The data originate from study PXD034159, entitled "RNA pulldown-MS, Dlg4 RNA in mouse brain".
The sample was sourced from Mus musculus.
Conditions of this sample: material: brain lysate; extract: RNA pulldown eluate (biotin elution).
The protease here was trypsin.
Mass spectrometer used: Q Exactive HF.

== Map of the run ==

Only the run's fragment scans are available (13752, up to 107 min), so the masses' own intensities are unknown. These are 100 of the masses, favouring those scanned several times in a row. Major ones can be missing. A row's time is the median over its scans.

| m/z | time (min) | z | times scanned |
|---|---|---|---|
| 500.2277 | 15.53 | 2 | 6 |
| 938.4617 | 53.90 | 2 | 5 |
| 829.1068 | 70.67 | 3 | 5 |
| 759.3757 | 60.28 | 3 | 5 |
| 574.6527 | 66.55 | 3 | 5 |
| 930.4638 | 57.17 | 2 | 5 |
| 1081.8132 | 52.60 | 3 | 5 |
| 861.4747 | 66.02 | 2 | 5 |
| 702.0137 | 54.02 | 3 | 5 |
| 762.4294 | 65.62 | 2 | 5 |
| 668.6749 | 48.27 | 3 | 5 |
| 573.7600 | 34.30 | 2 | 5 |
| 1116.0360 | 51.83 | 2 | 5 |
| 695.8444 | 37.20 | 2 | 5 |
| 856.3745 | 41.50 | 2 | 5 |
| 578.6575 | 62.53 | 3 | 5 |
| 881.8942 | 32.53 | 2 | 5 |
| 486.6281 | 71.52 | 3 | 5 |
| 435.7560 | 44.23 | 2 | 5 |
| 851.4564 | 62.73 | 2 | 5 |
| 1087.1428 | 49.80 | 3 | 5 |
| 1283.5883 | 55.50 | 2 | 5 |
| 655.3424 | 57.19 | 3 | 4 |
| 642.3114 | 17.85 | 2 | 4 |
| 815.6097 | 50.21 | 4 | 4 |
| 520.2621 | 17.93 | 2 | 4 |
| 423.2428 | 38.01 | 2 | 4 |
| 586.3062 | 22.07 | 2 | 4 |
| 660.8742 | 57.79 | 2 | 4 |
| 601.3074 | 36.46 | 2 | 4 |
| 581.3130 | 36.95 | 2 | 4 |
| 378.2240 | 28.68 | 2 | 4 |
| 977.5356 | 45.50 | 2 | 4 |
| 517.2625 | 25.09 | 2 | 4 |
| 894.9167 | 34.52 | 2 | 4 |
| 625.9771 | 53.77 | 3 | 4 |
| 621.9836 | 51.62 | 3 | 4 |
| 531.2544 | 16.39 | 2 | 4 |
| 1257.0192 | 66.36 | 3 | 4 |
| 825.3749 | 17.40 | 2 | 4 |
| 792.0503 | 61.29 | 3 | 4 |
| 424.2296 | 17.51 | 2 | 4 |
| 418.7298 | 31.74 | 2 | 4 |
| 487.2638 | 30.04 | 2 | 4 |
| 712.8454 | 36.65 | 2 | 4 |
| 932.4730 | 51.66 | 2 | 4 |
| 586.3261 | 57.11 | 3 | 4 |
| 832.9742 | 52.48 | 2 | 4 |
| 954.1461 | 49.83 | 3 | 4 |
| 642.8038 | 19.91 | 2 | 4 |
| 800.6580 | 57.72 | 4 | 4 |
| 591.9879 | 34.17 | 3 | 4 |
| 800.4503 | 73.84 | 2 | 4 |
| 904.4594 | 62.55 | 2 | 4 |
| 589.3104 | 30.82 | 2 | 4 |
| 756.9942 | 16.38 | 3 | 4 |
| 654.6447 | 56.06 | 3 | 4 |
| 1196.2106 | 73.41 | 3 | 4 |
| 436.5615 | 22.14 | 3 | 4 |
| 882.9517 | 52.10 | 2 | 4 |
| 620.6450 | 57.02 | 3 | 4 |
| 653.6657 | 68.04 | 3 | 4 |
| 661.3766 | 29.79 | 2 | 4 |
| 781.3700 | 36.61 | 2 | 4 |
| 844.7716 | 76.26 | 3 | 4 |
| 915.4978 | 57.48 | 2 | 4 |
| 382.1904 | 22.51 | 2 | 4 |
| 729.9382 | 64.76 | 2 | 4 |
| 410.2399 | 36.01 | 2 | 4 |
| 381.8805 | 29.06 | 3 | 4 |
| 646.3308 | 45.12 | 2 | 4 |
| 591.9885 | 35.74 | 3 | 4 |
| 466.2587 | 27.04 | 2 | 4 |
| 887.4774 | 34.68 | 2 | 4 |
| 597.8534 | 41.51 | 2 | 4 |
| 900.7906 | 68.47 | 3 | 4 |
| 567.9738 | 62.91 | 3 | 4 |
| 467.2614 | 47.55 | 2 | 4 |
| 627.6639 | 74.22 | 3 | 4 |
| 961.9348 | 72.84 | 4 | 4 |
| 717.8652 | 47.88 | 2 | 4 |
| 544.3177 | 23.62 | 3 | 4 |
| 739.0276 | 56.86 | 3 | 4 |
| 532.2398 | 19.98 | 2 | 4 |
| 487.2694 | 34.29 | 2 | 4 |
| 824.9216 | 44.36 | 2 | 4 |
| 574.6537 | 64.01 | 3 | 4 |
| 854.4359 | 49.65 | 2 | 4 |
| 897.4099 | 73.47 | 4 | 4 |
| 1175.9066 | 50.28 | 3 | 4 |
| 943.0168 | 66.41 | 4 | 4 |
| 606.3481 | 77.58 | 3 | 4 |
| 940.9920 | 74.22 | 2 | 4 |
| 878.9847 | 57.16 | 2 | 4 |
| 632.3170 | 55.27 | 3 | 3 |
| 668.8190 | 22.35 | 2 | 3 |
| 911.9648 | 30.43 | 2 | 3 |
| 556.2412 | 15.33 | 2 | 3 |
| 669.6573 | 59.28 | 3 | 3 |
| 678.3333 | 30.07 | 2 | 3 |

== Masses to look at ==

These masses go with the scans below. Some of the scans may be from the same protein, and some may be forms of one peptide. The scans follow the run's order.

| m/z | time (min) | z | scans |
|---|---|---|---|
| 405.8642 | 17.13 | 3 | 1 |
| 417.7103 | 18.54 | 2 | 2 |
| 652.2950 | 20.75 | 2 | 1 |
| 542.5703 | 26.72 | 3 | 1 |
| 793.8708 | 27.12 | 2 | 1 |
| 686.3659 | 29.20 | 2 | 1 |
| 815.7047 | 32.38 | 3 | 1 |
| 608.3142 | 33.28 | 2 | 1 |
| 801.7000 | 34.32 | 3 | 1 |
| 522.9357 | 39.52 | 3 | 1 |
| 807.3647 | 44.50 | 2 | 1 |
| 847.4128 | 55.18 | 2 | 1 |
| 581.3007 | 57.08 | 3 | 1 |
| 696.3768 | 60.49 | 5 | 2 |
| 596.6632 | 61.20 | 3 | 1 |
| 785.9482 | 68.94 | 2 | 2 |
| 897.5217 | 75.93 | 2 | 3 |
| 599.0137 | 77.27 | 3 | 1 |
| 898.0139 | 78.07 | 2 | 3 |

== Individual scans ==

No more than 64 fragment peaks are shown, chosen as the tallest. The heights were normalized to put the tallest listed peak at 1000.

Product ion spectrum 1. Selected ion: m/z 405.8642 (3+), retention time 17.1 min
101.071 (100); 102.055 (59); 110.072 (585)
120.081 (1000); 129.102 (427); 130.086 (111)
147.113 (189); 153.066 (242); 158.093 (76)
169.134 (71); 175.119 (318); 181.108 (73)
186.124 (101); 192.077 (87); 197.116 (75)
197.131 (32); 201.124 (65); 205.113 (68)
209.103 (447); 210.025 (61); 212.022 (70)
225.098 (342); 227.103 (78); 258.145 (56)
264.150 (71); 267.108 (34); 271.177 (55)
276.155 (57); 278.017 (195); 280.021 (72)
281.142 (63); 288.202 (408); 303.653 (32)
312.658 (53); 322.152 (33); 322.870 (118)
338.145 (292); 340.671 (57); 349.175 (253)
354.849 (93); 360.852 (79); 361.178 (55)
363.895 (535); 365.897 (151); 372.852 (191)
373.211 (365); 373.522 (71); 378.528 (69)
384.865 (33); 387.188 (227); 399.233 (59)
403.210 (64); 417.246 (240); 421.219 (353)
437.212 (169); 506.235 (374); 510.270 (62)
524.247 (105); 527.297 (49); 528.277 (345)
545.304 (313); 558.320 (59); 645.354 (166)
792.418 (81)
Peptide candidates:
* AHEVSM[+15.9949]QELR (99%)
Annotated peaks: y1+ (175.119), y2+ (288.202), y3+ (417.246), y4+ (545.304), b2+ (209.103), b3+ (338.145), b4+ (437.212), b5+ (524.247), y1-NH3+ (158.093), y2-NH3+ (271.177), y3-H2O+ (399.233), y4-H2O+ (527.297), y4-NH3+ (528.277), y4-H2O++ (264.150), b5-H2O+ (506.235), a2+ (181.108), imm. Q (101.071), imm. E (102.055), imm. H (110.072)
Probably mixed in: HSPVFSGKPEK, 3+, precursor 404.88. Ions: y1+ (147.113), b2+ (225.098), y2+ (276.155), b3+ (322.152), y3+ (373.211), b4+ (421.219), y5+ (558.320), y6+ (645.354)

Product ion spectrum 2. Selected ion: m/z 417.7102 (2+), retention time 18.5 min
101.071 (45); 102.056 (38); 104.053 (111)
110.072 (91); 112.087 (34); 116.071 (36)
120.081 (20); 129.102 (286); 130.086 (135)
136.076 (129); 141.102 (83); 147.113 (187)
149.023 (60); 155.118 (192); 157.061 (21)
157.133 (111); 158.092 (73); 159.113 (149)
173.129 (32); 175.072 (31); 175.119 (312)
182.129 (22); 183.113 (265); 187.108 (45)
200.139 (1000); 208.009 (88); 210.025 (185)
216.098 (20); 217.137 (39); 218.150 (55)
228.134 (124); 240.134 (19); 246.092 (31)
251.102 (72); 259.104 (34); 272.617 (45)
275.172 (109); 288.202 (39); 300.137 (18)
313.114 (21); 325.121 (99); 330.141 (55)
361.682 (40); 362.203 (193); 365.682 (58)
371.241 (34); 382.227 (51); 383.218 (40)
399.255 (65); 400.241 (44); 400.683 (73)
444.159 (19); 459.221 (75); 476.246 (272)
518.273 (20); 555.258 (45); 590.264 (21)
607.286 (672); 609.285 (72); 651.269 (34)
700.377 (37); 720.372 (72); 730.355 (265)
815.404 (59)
Peptide candidates:
* NLMNSGAK (99%)
Annotated peaks: y1+ (147.113), y2+ (218.150), y3+ (275.172), y4+ (362.203), y5+ (476.246), y6+ (607.286), y7+ (720.372), b2+ (228.134), y1-H2O+ (129.102), y1-NH3+ (130.086), y5-NH3+ (459.221), y6-NH3+ (590.264), a2+ (200.139), int SGA (216.098), int MN (246.092), int NSG (259.104), int NSGA (330.141), imm. M (104.053)

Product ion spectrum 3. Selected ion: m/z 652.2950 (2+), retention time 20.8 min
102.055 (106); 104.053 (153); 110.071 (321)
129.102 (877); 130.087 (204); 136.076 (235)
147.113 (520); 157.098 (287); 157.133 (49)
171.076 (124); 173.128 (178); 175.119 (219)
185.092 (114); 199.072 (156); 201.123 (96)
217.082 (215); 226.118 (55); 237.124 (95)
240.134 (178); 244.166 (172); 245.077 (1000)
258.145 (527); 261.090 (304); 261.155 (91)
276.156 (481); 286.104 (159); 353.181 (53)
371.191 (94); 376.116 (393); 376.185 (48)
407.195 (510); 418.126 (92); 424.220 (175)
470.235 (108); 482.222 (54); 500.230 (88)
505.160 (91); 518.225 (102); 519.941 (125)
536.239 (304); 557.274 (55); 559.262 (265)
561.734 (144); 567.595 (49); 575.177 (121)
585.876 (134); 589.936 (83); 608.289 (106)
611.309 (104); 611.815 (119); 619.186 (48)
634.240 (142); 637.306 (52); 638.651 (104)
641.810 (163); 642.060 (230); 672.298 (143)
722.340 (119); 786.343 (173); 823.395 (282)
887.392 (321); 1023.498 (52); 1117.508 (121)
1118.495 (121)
Peptide candidates:
* ESSLTNTM[+15.9949]GGYK (99%)
Annotated peaks: y1+ (147.113), y4+ (424.220), y6+ (672.298), y7+ (786.343), y8+ (887.392), b2+ (217.082), y1-H2O+ (129.102), y1-NH3+ (130.087), y4-NH3+ (407.195), y8-CH4SO+ (823.395), b2-H2O+ (199.072), b3-H2O+ (286.104), b5-H2O+ (500.230), a1+ (102.055), imm. M (104.053), imm. Y (136.076)

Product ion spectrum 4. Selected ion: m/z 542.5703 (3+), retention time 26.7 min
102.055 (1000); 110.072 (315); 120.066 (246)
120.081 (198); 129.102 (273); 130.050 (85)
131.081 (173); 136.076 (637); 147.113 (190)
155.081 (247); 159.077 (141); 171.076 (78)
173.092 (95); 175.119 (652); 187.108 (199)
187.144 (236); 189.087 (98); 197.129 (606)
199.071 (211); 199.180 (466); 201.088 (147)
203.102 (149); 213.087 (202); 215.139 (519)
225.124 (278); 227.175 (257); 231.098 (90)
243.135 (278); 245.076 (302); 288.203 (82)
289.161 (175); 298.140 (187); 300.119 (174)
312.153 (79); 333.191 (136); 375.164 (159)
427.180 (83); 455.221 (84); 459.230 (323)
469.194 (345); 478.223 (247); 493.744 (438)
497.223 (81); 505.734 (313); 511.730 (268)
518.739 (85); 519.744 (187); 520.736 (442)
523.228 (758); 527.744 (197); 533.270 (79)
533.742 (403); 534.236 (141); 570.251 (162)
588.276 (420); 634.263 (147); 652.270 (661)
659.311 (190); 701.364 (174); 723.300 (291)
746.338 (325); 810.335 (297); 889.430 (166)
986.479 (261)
Peptide candidates:
* ELEDVTESAESM[+15.9949]NR (99%)
Annotated peaks: y1+ (175.119), y2+ (289.161), y4+ (523.228), y5+ (652.270), y6+ (723.300), y7+ (810.335), y10++ (570.251), b2+ (243.135), y4-CH4SO+ (459.230), y5-CH4SO+ (588.276), y5-H2O+ (634.263), y6-CH4SO+ (659.311), y7-CH4SO+ (746.338), b2-H2O+ (225.124), b4-H2O+ (469.194), a1+ (102.055), a2+ (215.139)

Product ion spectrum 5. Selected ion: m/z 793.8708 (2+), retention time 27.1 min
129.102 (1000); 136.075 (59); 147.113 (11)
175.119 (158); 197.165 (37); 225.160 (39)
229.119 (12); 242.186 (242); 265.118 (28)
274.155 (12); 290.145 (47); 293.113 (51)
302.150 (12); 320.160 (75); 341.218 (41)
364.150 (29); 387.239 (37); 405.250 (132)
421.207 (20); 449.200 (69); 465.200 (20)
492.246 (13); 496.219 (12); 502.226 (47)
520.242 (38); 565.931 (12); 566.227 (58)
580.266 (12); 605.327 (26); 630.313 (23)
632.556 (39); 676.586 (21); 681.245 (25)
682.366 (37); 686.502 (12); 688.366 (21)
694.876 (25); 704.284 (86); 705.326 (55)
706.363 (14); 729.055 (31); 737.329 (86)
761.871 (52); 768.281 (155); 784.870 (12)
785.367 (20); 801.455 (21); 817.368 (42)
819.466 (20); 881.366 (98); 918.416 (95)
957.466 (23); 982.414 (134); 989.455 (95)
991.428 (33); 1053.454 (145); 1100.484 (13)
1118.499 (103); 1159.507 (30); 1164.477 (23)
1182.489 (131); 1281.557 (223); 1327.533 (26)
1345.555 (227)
Peptide candidates:
* LKYEATISDM[+15.9949]EDR (99%)
Annotated peaks: y1+ (175.119), y2+ (290.145), y4+ (566.227), y5+ (681.245), y6+ (768.281), y7+ (881.366), y8+ (982.414), y9+ (1053.454), y10+ (1182.489), y11+ (1345.555), y12++ (737.329), b2+ (242.186), b3+ (405.250), b5+ (605.327), b7+ (819.466), y4-CH4SO+ (502.226), y6-CH4SO+ (704.284), y7-CH4SO+ (817.368), y8-CH4SO+ (918.416), y9-CH4SO+ (989.455), y10-CH4SO+ (1118.499), y10-H2O+ (1164.477), y11-CH4SO+ (1281.557), y11-H2O+ (1327.533), y12-CH4SO++ (705.326), b2-NH3+ (225.160), b3-H2O+ (387.239), b6-H2O+ (688.366), b7-H2O+ (801.455), precursor-CH4SO++ (761.871), precursor-H2O++ (784.870), precursor-NH3++ (785.367), int YE-CO (265.118), int YE (293.113), int YEA (364.150), int KYE (421.207), int YEAT (465.200), int KYEA (492.246), imm. Y (136.075)

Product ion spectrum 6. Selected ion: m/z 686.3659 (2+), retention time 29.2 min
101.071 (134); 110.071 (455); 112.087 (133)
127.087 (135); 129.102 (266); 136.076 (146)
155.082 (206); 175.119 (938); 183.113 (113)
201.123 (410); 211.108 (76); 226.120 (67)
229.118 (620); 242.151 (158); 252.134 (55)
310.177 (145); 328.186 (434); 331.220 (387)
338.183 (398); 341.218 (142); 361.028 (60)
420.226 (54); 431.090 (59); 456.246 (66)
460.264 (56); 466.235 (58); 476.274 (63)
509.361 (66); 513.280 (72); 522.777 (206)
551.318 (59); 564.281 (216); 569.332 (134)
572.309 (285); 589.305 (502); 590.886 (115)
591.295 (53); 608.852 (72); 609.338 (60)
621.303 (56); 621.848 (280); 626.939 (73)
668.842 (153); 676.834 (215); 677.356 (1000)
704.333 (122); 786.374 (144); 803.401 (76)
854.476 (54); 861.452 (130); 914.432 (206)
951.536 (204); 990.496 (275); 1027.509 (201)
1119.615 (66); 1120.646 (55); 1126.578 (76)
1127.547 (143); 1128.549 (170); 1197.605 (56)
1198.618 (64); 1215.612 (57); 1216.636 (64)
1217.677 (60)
Peptide candidates:
* EVVLQVDEERR (99%)
Annotated peaks: y1+ (175.119), y2+ (331.220), y3+ (460.264), y4+ (589.305), y5+ (704.333), y6+ (803.401), y7++ (466.235), y8++ (522.777), y9++ (572.309), y10++ (621.848), b2+ (229.118), b3+ (328.186), b5+ (569.332), b10+ (1197.605), y6-NH3+ (786.374), y7-NH3+ (914.432), y8-NH3+ (1027.509), y9-NH3+ (1126.578), b2-H2O+ (211.108), b3-H2O+ (310.177), b5-H2O+ (551.318), a2+ (201.123), precursor-H2O++ (677.356), int LQ (242.151), int VLQ (341.218), int LQVD (456.246), imm. Q (101.071), imm. R-NH3 (112.087), b10+ isotope (1198.618)

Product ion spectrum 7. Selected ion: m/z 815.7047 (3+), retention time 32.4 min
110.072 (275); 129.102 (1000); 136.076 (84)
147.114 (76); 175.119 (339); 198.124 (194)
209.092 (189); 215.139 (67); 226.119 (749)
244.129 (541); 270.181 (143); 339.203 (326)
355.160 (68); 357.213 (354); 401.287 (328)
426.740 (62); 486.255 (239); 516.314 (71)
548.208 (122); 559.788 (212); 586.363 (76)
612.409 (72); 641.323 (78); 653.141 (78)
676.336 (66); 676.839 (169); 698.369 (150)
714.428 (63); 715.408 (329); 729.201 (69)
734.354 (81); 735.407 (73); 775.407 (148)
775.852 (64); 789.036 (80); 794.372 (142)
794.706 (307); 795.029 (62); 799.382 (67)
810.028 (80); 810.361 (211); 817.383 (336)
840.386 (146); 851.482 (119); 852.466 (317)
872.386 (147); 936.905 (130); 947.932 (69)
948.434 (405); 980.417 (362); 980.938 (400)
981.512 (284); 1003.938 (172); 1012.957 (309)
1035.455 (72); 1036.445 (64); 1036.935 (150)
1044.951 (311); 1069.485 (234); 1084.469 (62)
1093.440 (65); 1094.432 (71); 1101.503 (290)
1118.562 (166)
Peptide candidates: unassigned

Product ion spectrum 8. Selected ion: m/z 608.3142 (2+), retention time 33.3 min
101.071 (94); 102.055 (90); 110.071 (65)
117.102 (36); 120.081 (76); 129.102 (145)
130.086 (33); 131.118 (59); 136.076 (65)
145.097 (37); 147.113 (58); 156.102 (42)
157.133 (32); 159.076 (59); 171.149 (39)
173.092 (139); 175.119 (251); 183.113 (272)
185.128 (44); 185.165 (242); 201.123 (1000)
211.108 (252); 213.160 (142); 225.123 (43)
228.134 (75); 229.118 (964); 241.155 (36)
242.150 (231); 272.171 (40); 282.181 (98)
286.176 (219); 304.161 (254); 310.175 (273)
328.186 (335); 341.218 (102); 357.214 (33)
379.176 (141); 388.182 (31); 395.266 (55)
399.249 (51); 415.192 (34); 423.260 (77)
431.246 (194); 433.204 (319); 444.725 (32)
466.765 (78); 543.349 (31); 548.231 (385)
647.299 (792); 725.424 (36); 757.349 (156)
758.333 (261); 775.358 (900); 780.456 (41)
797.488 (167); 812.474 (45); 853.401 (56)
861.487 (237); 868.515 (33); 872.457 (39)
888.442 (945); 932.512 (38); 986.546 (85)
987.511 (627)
Compared with scan 6, this peptide measures about 156.10 Da lighter. Recurring here: that scan's b2+, b3+ and y1+. Shifted by that mass, divided by the ion's charge: scan 6's y3+ to 304.161 (y2+ here), y4+ to 433.204 (y3+ here), y5+ to 548.231 (y4+ here), y6+ to 647.299 (y5+ here), y7++ to 388.182 (y6++ here).
Peptide candidates:
* EVVLQVDEER (99%)
Annotated peaks: y1+ (175.119), y2+ (304.161), y3+ (433.204), y4+ (548.231), y5+ (647.299), y6+ (775.358), y6++ (388.182), y7+ (888.442), y7++ (444.725), y8+ (987.511), b2+ (229.118), b3+ (328.186), y3-H2O+ (415.192), y6-H2O+ (757.349), y6-NH3+ (758.333), y6-H2O++ (379.176), b2-H2O+ (211.108), b3-H2O+ (310.175), b4-H2O+ (423.260), a1+ (102.055), a2+ (201.123), int VL-CO (185.165), int VL (213.160), int QV (228.134), int LQ (242.150), int VLQ (341.218), imm. Q (101.071)

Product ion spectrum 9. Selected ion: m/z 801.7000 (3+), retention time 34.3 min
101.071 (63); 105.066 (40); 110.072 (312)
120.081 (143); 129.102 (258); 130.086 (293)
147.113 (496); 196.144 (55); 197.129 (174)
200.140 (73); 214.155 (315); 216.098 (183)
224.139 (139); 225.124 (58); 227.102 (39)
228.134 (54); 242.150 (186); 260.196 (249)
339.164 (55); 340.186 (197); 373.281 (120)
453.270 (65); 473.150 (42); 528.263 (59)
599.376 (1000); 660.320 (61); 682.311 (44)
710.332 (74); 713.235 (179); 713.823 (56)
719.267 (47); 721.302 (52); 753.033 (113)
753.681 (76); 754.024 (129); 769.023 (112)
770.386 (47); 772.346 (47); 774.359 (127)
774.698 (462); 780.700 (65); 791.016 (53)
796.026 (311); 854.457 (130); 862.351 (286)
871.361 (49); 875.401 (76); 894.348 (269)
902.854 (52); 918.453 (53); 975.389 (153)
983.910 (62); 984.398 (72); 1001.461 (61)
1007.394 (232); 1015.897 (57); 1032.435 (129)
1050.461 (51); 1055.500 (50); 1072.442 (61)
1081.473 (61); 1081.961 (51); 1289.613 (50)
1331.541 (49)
Peptide candidates:
* QLNSFHSVM[+15.9949]C[+57.0215]QHGM[+15.9949]DPELIK (90%)
Annotated peaks: y1+ (147.113), y2+ (260.196), y3+ (373.281), y5+ (599.376), y8+ (918.453), y9+ (1055.500), y9++ (528.263), y18++ (1081.473), b2+ (242.150), b15++ (902.854), b17++ (1015.897), b18++ (1072.442), y1-H2O+ (129.102), y1-NH3+ (130.086), y8-CH4SO+ (854.457), b2-H2O+ (224.139), b2-NH3+ (225.124), b3-NH3+ (339.164), b6-NH3+ (710.332), b11-NH3+ (1331.541), b15-NH3++ (894.348), b17-NH3++ (1007.394), a1+ (101.071), a2+ (214.155), precursor-NH3+++ (796.026), int LN-CO (200.140), int PE (227.102), int LN (228.134), int PEL (340.186), int PELI (453.270), imm. H (110.072), imm. F (120.081)

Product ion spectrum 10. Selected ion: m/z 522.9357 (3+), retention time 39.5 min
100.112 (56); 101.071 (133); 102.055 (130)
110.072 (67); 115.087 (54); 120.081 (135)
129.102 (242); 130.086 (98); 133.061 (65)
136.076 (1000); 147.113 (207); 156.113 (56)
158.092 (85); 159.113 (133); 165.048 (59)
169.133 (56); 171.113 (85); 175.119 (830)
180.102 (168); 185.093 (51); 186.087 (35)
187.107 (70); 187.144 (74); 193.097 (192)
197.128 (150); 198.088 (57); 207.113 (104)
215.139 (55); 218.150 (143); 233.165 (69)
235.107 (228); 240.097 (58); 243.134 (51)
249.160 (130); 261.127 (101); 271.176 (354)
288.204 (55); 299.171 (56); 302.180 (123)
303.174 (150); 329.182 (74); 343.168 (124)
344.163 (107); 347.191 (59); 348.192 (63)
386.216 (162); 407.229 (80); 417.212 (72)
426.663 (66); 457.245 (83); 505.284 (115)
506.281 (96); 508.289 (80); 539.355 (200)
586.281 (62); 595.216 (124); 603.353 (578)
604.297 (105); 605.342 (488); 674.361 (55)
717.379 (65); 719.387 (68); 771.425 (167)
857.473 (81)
Peptide candidates:
* LM[+15.9949]ATLSNTNPSFVR (90%)
Annotated peaks: y1+ (175.119), y4+ (508.289), y5+ (605.342), y5++ (303.174), y6+ (719.387), b2+ (261.127), y1-NH3+ (158.092), b2-CH4SO+ (197.128), imm. F (120.081)

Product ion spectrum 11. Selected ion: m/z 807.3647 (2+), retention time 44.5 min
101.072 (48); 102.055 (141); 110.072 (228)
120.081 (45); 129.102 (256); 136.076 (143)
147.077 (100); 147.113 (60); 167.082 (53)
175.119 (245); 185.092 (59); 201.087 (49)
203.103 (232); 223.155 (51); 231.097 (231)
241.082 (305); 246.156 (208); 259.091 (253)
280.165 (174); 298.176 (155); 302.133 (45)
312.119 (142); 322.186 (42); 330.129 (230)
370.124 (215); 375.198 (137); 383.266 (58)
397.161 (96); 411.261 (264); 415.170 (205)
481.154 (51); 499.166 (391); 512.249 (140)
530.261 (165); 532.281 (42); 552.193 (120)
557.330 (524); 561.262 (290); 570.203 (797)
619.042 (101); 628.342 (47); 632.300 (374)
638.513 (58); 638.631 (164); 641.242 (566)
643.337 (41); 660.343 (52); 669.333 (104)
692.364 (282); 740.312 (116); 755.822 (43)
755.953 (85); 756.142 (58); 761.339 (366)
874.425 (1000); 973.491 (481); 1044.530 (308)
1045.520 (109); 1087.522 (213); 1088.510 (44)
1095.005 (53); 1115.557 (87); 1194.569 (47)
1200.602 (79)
Peptide candidates:
* [-17.0265]-QEEEAAVLEAGEEAR (99%)
Annotated peaks: y1+ (175.119), y2+ (246.156), y3+ (375.198), y5+ (561.262), y6+ (632.300), y7+ (761.339), y8+ (874.425), y9+ (973.491), y10+ (1044.530), y11+ (1115.557), b2+ (241.082), b3+ (370.124), b4+ (499.166), b5+ (570.203), b6+ (641.242), b7+ (740.312), b4-H2O+ (481.154), b5-H2O+ (552.193), int EA (201.087), int EE-CO (231.097), int EE (259.091), int EEA-H2O (312.119), int EEA (330.129), imm. Q (101.072), imm. E (102.055)

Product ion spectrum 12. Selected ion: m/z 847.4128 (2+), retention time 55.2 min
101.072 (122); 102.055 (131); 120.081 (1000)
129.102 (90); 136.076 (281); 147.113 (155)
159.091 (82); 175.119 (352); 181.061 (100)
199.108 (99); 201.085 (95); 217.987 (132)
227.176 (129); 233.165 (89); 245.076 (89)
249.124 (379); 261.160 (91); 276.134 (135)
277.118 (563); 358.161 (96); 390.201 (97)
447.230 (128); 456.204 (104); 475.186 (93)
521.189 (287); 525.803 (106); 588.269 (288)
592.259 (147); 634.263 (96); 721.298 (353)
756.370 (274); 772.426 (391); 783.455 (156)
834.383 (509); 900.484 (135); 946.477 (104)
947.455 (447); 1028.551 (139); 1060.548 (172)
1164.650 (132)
Peptide candidates:
* FEEDLLLLEDQN[+0.9840]SK (50%)
* FEEDLLLLEDQ[+0.9840]NSK (45%)
Same sequence; the site is what is uncertain.
Annotated peaks, taking the likeliest candidate: y1+ (147.113), y5+ (592.259), y6+ (721.298), y7+ (834.383), y8+ (947.455), y9+ (1060.548), b2+ (277.118), b4+ (521.189), b5+ (634.263), y1-H2O+ (129.102), a2+ (249.124), int LL (227.176), int ED (245.076), int EDL (358.161), imm. Q (101.072), imm. E (102.055), imm. F (120.081)

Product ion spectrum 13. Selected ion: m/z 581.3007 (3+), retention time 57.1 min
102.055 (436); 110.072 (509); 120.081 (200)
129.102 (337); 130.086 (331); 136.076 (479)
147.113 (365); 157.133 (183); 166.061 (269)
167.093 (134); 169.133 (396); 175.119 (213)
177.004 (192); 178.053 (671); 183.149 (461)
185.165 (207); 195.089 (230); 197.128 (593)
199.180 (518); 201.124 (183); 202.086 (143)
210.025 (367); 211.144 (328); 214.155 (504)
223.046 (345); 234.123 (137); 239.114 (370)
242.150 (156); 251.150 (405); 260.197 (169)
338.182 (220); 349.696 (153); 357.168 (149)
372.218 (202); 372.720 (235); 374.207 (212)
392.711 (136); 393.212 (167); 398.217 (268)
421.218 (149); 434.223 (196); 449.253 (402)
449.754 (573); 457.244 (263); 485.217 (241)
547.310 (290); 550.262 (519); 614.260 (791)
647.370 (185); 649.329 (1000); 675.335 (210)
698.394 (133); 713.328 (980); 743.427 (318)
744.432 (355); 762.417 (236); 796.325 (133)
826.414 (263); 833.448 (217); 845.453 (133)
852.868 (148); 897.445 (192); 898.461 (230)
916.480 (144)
Peptide candidates:
* QLPIYTEAIVEM[+15.9949]YR (99%)
Annotated peaks: y1+ (175.119), y2+ (338.182), y3+ (485.217), y4+ (614.260), y5+ (713.328), y5++ (357.168), y6+ (826.414), y7+ (897.445), b2+ (242.150), b8+ (916.480), y3-CH4SO+ (421.218), y4-CH4SO+ (550.262), y5-CH4SO+ (649.329), y6-CH4SO+ (762.417), y7-CH4SO+ (833.448), b6-H2O+ (698.394), b8-H2O+ (898.461), a2+ (214.155), int PIY (374.207), int PIYTEA (675.335), imm. E (102.055), imm. Y (136.076)

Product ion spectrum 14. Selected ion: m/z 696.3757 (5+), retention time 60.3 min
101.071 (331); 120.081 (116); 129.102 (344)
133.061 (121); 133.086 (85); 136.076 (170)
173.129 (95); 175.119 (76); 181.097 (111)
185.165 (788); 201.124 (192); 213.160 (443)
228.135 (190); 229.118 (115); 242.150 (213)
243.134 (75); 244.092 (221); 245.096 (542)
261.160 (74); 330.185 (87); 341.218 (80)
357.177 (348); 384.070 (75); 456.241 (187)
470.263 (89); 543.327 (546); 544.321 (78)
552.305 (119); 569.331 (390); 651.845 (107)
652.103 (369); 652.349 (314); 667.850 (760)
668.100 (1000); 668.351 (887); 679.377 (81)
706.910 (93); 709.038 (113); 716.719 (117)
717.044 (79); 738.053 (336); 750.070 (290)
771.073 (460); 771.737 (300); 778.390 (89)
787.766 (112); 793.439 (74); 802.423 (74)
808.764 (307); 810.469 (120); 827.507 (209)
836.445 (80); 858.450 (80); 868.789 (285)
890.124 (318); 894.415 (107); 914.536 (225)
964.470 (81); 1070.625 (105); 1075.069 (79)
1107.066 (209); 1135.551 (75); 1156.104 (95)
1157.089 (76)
Peptide candidates:
* VLENILQPM[+15.9949]IVSGM[+15.9949]LEHETIQGVSGVKPTGLR (90%)
Annotated peaks: y1+ (175.119), y5+ (543.327), y8+ (827.507), y9+ (914.536), y11+ (1070.625), y14++ (706.910), y20+++ (709.038), y21+++ (738.053), y22++ (1156.104), y22+++ (771.073), y23+++ (808.764), y25+++ (890.124), b2+ (213.160), b4+ (456.241), b5+ (569.331), b7+ (810.469), b5-NH3+ (552.305), b7-NH3+ (793.439), a2+ (185.165), int NIL (341.218), int LEN (357.177), int LENI (470.263), imm. Q (101.071)

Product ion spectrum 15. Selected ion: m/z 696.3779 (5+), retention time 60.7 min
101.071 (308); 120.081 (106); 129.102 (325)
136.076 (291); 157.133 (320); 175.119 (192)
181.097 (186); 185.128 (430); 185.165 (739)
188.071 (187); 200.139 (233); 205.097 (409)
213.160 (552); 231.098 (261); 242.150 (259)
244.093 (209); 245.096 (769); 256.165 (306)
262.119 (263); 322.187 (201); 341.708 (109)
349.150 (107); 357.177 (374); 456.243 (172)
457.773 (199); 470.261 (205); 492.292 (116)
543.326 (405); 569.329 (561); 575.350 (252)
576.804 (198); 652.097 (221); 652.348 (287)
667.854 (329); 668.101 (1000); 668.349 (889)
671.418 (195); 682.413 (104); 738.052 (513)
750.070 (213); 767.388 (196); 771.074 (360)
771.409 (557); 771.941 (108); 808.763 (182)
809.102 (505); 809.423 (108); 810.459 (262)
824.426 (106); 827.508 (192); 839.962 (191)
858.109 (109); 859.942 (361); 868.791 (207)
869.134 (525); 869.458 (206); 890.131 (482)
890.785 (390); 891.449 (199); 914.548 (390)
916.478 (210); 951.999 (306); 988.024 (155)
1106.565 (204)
Same precursor as scan 14 and at about the same time. The peaks in common include that scan's y1+, y5+, y8+, y9+, y21+++, y22+++, y23+++ and y25+++.
Peptide candidates:
* VLENILQPM[+15.9949]IVSGM[+15.9949]LEHETIQGVSGVKPTGLR (90%)
Annotated peaks: y1+ (175.119), y5+ (543.326), y6+ (671.418), y8+ (827.508), y9+ (914.548), y9++ (457.773), y16++ (839.962), y21++ (1106.565), y21+++ (738.052), y22+++ (771.074), y23+++ (808.763), y25+++ (890.131), b2+ (213.160), b4+ (456.243), b5+ (569.329), b6+ (682.413), b7+ (810.459), a2+ (185.165), int LEN (357.177), int LENI (470.261), imm. Q (101.071), y22+++ isotope (771.409), y23+++ isotope (809.102)

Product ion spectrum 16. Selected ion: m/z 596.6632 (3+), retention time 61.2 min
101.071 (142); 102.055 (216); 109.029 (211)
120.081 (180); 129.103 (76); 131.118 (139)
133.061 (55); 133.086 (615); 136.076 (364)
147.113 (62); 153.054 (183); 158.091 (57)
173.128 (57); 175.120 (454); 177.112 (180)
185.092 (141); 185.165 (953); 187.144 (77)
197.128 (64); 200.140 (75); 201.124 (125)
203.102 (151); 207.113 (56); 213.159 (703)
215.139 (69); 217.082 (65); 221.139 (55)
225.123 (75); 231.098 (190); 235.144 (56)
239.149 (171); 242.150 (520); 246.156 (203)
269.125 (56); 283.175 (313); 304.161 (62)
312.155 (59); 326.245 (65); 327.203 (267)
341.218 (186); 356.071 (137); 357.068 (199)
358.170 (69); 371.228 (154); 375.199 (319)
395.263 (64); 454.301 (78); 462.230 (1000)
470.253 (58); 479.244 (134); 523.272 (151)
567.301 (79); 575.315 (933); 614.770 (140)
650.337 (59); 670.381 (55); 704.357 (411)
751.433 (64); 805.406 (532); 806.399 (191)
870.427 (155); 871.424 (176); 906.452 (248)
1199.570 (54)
Peptide candidates:
* LVLQVESLTTELSAER (99%)
Annotated peaks: y1+ (175.120), y2+ (304.161), y3+ (375.199), y4+ (462.230), y5+ (575.315), y6+ (704.357), y7+ (805.406), y8+ (906.452), b2+ (213.159), b3+ (326.245), b4+ (454.301), y1-NH3+ (158.091), y3-NH3+ (358.170), b7-H2O+ (751.433), a2+ (185.165), int SL-CO (173.128), int TT-H2O (185.092), int LT-CO (187.144), int LT-H2O (197.128), int SL (201.124), int TT (203.102), int LT (215.139), int ES (217.082), int TE (231.098), int LQ (242.150), int VLQ (341.218), imm. Q (101.071), imm. E (102.055)

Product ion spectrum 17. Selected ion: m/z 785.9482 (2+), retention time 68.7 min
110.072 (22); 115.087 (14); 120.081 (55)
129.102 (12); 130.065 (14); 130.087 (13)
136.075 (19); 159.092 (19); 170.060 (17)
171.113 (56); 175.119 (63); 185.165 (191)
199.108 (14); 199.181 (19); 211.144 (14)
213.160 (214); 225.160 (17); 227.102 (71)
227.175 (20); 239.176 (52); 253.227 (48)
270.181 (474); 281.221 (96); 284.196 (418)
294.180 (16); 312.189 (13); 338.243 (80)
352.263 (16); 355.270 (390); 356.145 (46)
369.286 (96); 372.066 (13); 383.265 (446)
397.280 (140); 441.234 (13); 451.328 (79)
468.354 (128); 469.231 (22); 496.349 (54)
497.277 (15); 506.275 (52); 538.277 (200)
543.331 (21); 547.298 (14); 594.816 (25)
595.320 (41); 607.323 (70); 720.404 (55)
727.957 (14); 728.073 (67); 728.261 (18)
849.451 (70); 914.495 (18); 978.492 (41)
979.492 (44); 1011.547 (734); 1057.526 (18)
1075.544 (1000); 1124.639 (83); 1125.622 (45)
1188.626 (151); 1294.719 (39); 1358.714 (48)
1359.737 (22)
Peptide candidates:
* VLGLLPEEITAM[+15.9949]LR (99%)
Annotated peaks: y1+ (175.119), y4+ (506.275), y5+ (607.323), y6+ (720.404), y7+ (849.451), y8+ (978.492), y9+ (1075.544), y9++ (538.277), y10+ (1188.626), y10++ (594.816), b2+ (213.160), b3+ (270.181), b4+ (383.265), b5+ (496.349), y8-CH4SO+ (914.495), y9-CH4SO+ (1011.547), y9-H2O+ (1057.526), a2+ (185.165), a4+ (355.270), a5+ (468.354), int LG (171.113), int PE-CO (199.108), int LL-CO (199.181), int LP (211.144), int PE (227.102), int LL (227.175), int LGL (284.196), int PEE (356.145), int LGLL (397.280), int LPEE (469.231), y8+ isotope (979.492)

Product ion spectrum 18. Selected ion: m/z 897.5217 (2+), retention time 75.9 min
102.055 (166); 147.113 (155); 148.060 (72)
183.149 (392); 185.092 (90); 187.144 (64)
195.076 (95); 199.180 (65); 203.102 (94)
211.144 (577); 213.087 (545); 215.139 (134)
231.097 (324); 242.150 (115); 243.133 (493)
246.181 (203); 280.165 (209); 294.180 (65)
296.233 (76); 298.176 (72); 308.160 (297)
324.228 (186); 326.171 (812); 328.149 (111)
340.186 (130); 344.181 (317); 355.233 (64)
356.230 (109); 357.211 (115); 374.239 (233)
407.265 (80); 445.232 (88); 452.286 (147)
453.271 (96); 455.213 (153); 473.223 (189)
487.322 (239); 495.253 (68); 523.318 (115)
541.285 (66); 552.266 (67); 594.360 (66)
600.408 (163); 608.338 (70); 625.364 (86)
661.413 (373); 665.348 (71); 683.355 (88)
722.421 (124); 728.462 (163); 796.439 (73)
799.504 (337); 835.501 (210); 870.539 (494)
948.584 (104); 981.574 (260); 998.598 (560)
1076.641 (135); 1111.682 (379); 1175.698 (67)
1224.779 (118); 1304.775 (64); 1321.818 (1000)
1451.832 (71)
Peptide candidates:
* ETLEPLIQAAQLLQVK (99%)
Annotated peaks: y1+ (147.113), y2+ (246.181), y3+ (374.239), y4+ (487.322), y5+ (600.408), y6+ (728.462), y7+ (799.504), y8+ (870.539), y9+ (998.598), y10+ (1111.682), y12+ (1321.818), y12++ (661.413), b2+ (231.097), b3+ (344.181), b4+ (473.223), b6+ (683.355), b7+ (796.439), y3-H2O+ (356.230), y3-NH3+ (357.211), y9-NH3+ (981.574), b2-H2O+ (213.087), b3-H2O+ (326.171), b4-H2O+ (455.213), b5-H2O+ (552.266), b6-H2O+ (665.348), a1+ (102.055), a2+ (203.102), a4+ (445.232), int PL-CO (183.149), int TL-CO (187.144), int PL (211.144), int TL (215.139), int IQ (242.150), int LE (243.133), int PLI (324.228), int LEP (340.186), int LIQ (355.233), int PLIQ (452.286), int LEPL (453.271), int PLIQAA (594.360)

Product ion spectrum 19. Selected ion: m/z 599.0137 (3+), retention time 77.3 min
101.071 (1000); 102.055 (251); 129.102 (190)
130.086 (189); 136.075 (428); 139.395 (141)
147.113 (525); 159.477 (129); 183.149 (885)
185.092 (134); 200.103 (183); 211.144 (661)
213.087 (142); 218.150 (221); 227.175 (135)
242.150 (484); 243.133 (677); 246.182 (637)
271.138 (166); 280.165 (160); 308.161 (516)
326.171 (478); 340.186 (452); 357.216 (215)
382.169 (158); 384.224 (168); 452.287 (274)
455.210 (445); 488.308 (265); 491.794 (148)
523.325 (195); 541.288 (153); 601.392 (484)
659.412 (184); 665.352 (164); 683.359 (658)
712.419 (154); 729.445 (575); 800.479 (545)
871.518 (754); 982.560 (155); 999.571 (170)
Compared with scan 18, the neutral mass is about 0.99 Da heavier. Shared peaks include scan 18's b6+, y1+ and y2+. Shifted by that mass: scan 18's y4+ to 488.308, y5+ to 601.392, y6+ to 729.445, y7+ to 800.479, y8+ to 871.518.
Peptide candidates:
* ETLEPLIQAAQLLQ[+0.9840]VK (98%)
Annotated peaks: y1+ (147.113), y2+ (246.182), y4+ (488.308), y5+ (601.392), y6+ (729.445), y7+ (800.479), y8+ (871.518), y9+ (999.571), b6+ (683.359), y1-H2O+ (129.102), y1-NH3+ (130.086), y6-NH3+ (712.419), y9-NH3+ (982.560), b2-H2O+ (213.087), b3-H2O+ (326.171), b4-H2O+ (455.210), b6-H2O+ (665.352), a1+ (102.055), int PL-CO (183.149), int QA (200.103), int PL (211.144), int LI (227.175), int IQ (242.150), int LE (243.133), int QAA (271.138), int LEP (340.186), int IQAA (384.224), int PLIQ (452.287), int PLIQA (523.325), imm. Q (101.071)

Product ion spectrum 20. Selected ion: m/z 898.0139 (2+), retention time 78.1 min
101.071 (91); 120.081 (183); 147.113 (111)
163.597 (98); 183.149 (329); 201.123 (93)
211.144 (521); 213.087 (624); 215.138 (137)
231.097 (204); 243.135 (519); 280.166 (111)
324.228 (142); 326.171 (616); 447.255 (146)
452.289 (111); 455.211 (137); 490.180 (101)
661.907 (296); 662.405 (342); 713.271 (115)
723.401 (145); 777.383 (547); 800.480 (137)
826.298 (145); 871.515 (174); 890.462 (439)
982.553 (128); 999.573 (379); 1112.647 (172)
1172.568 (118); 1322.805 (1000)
Peptide candidates:
* ETLEPLIQAAQ[+0.9840]LLQVK (45%)
* ETLEPLIQAAQLLQ[+0.9840]VK (40%)
* something else (15%)
Same sequence; the site is what is uncertain.
Annotated peaks, taking the likeliest candidate: y1+ (147.113), y7+ (800.480), y8+ (871.515), y9+ (999.573), y10+ (1112.647), y12+ (1322.805), y12++ (661.907), b2+ (231.097), y9-NH3+ (982.553), b2-H2O+ (213.087), b3-H2O+ (326.171), b4-H2O+ (455.211), int PL-CO (183.149), int PL (211.144), int TL (215.138), int LE (243.135), int PLI (324.228), imm. Q (101.071), y12++ isotope (662.405)

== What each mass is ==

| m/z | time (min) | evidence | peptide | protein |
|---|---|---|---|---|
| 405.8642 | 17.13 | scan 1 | AHEVSM[+15.9949]QELR | Myh14 |
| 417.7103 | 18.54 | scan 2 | NLMNSGAK | Myo5a |
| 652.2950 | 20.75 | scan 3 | ESSLTNTM[+15.9949]GGYK | Dapk1 |
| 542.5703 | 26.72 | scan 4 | ELEDVTESAESM[+15.9949]NR | Myh14 |
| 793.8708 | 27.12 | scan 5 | LKYEATISDM[+15.9949]EDR | Myh14 |
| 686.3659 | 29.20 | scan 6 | EVVLQVDEERR | Myh14 |
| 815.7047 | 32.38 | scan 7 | unlabelled | - |
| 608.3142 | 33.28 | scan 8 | EVVLQVDEER | Myh14 |
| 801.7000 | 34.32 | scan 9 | QLNSFHSVM[+15.9949]C[+57.0215]QHGM[+15.9949]DPELIK | Myo5a |
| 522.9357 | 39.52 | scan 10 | LM[+15.9949]ATLSNTNPSFVR | Myh14 |
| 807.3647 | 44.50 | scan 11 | [-17.0265]-QEEEAAVLEAGEEAR | Myh14 |
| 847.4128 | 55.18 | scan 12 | FEEDLLLLEDQN[+0.9840]SK (site uncertain) | Myh14 |
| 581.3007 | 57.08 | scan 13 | QLPIYTEAIVEM[+15.9949]YR | Myh14 |
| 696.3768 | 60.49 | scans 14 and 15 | VLENILQPM[+15.9949]IVSGM[+15.9949]LEHETIQGVSGVKPTGLR | Myo5a |
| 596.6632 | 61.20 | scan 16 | LVLQVESLTTELSAER | Myh14 |
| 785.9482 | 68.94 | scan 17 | VLGLLPEEITAM[+15.9949]LR | Myh14 |
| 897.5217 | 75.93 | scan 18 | ETLEPLIQAAQLLQVK | Myo5a |
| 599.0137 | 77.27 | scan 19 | ETLEPLIQAAQLLQ[+0.9840]VK | Myo5a |
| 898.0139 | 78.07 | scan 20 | ETLEPLIQAAQ[+0.9840]LLQVK (site uncertain) | Myo5a |

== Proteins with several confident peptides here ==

- Scans 1, 4, 5, 6, 8, 10, 11, 12, 13, 16 and 17: 11 peptides of Myosin-14 (Myh14, Q6URW6). These scans cover residues 146-159, 358-371, 685-698, 1004-1017, 1051-1063, 1210-1219, 1401-1415, 1783-1798, 1874-1884 and 1927-1940 of its 2000 residues.
- Scans 2, 9, 14, 15, 18, 19 and 20: 4 peptides of Unconventional myosin-Va (Myo5a, Q99104). These scans cover residues 1614-1645, 1665-1684 and 1732-1755 of its 1853 residues.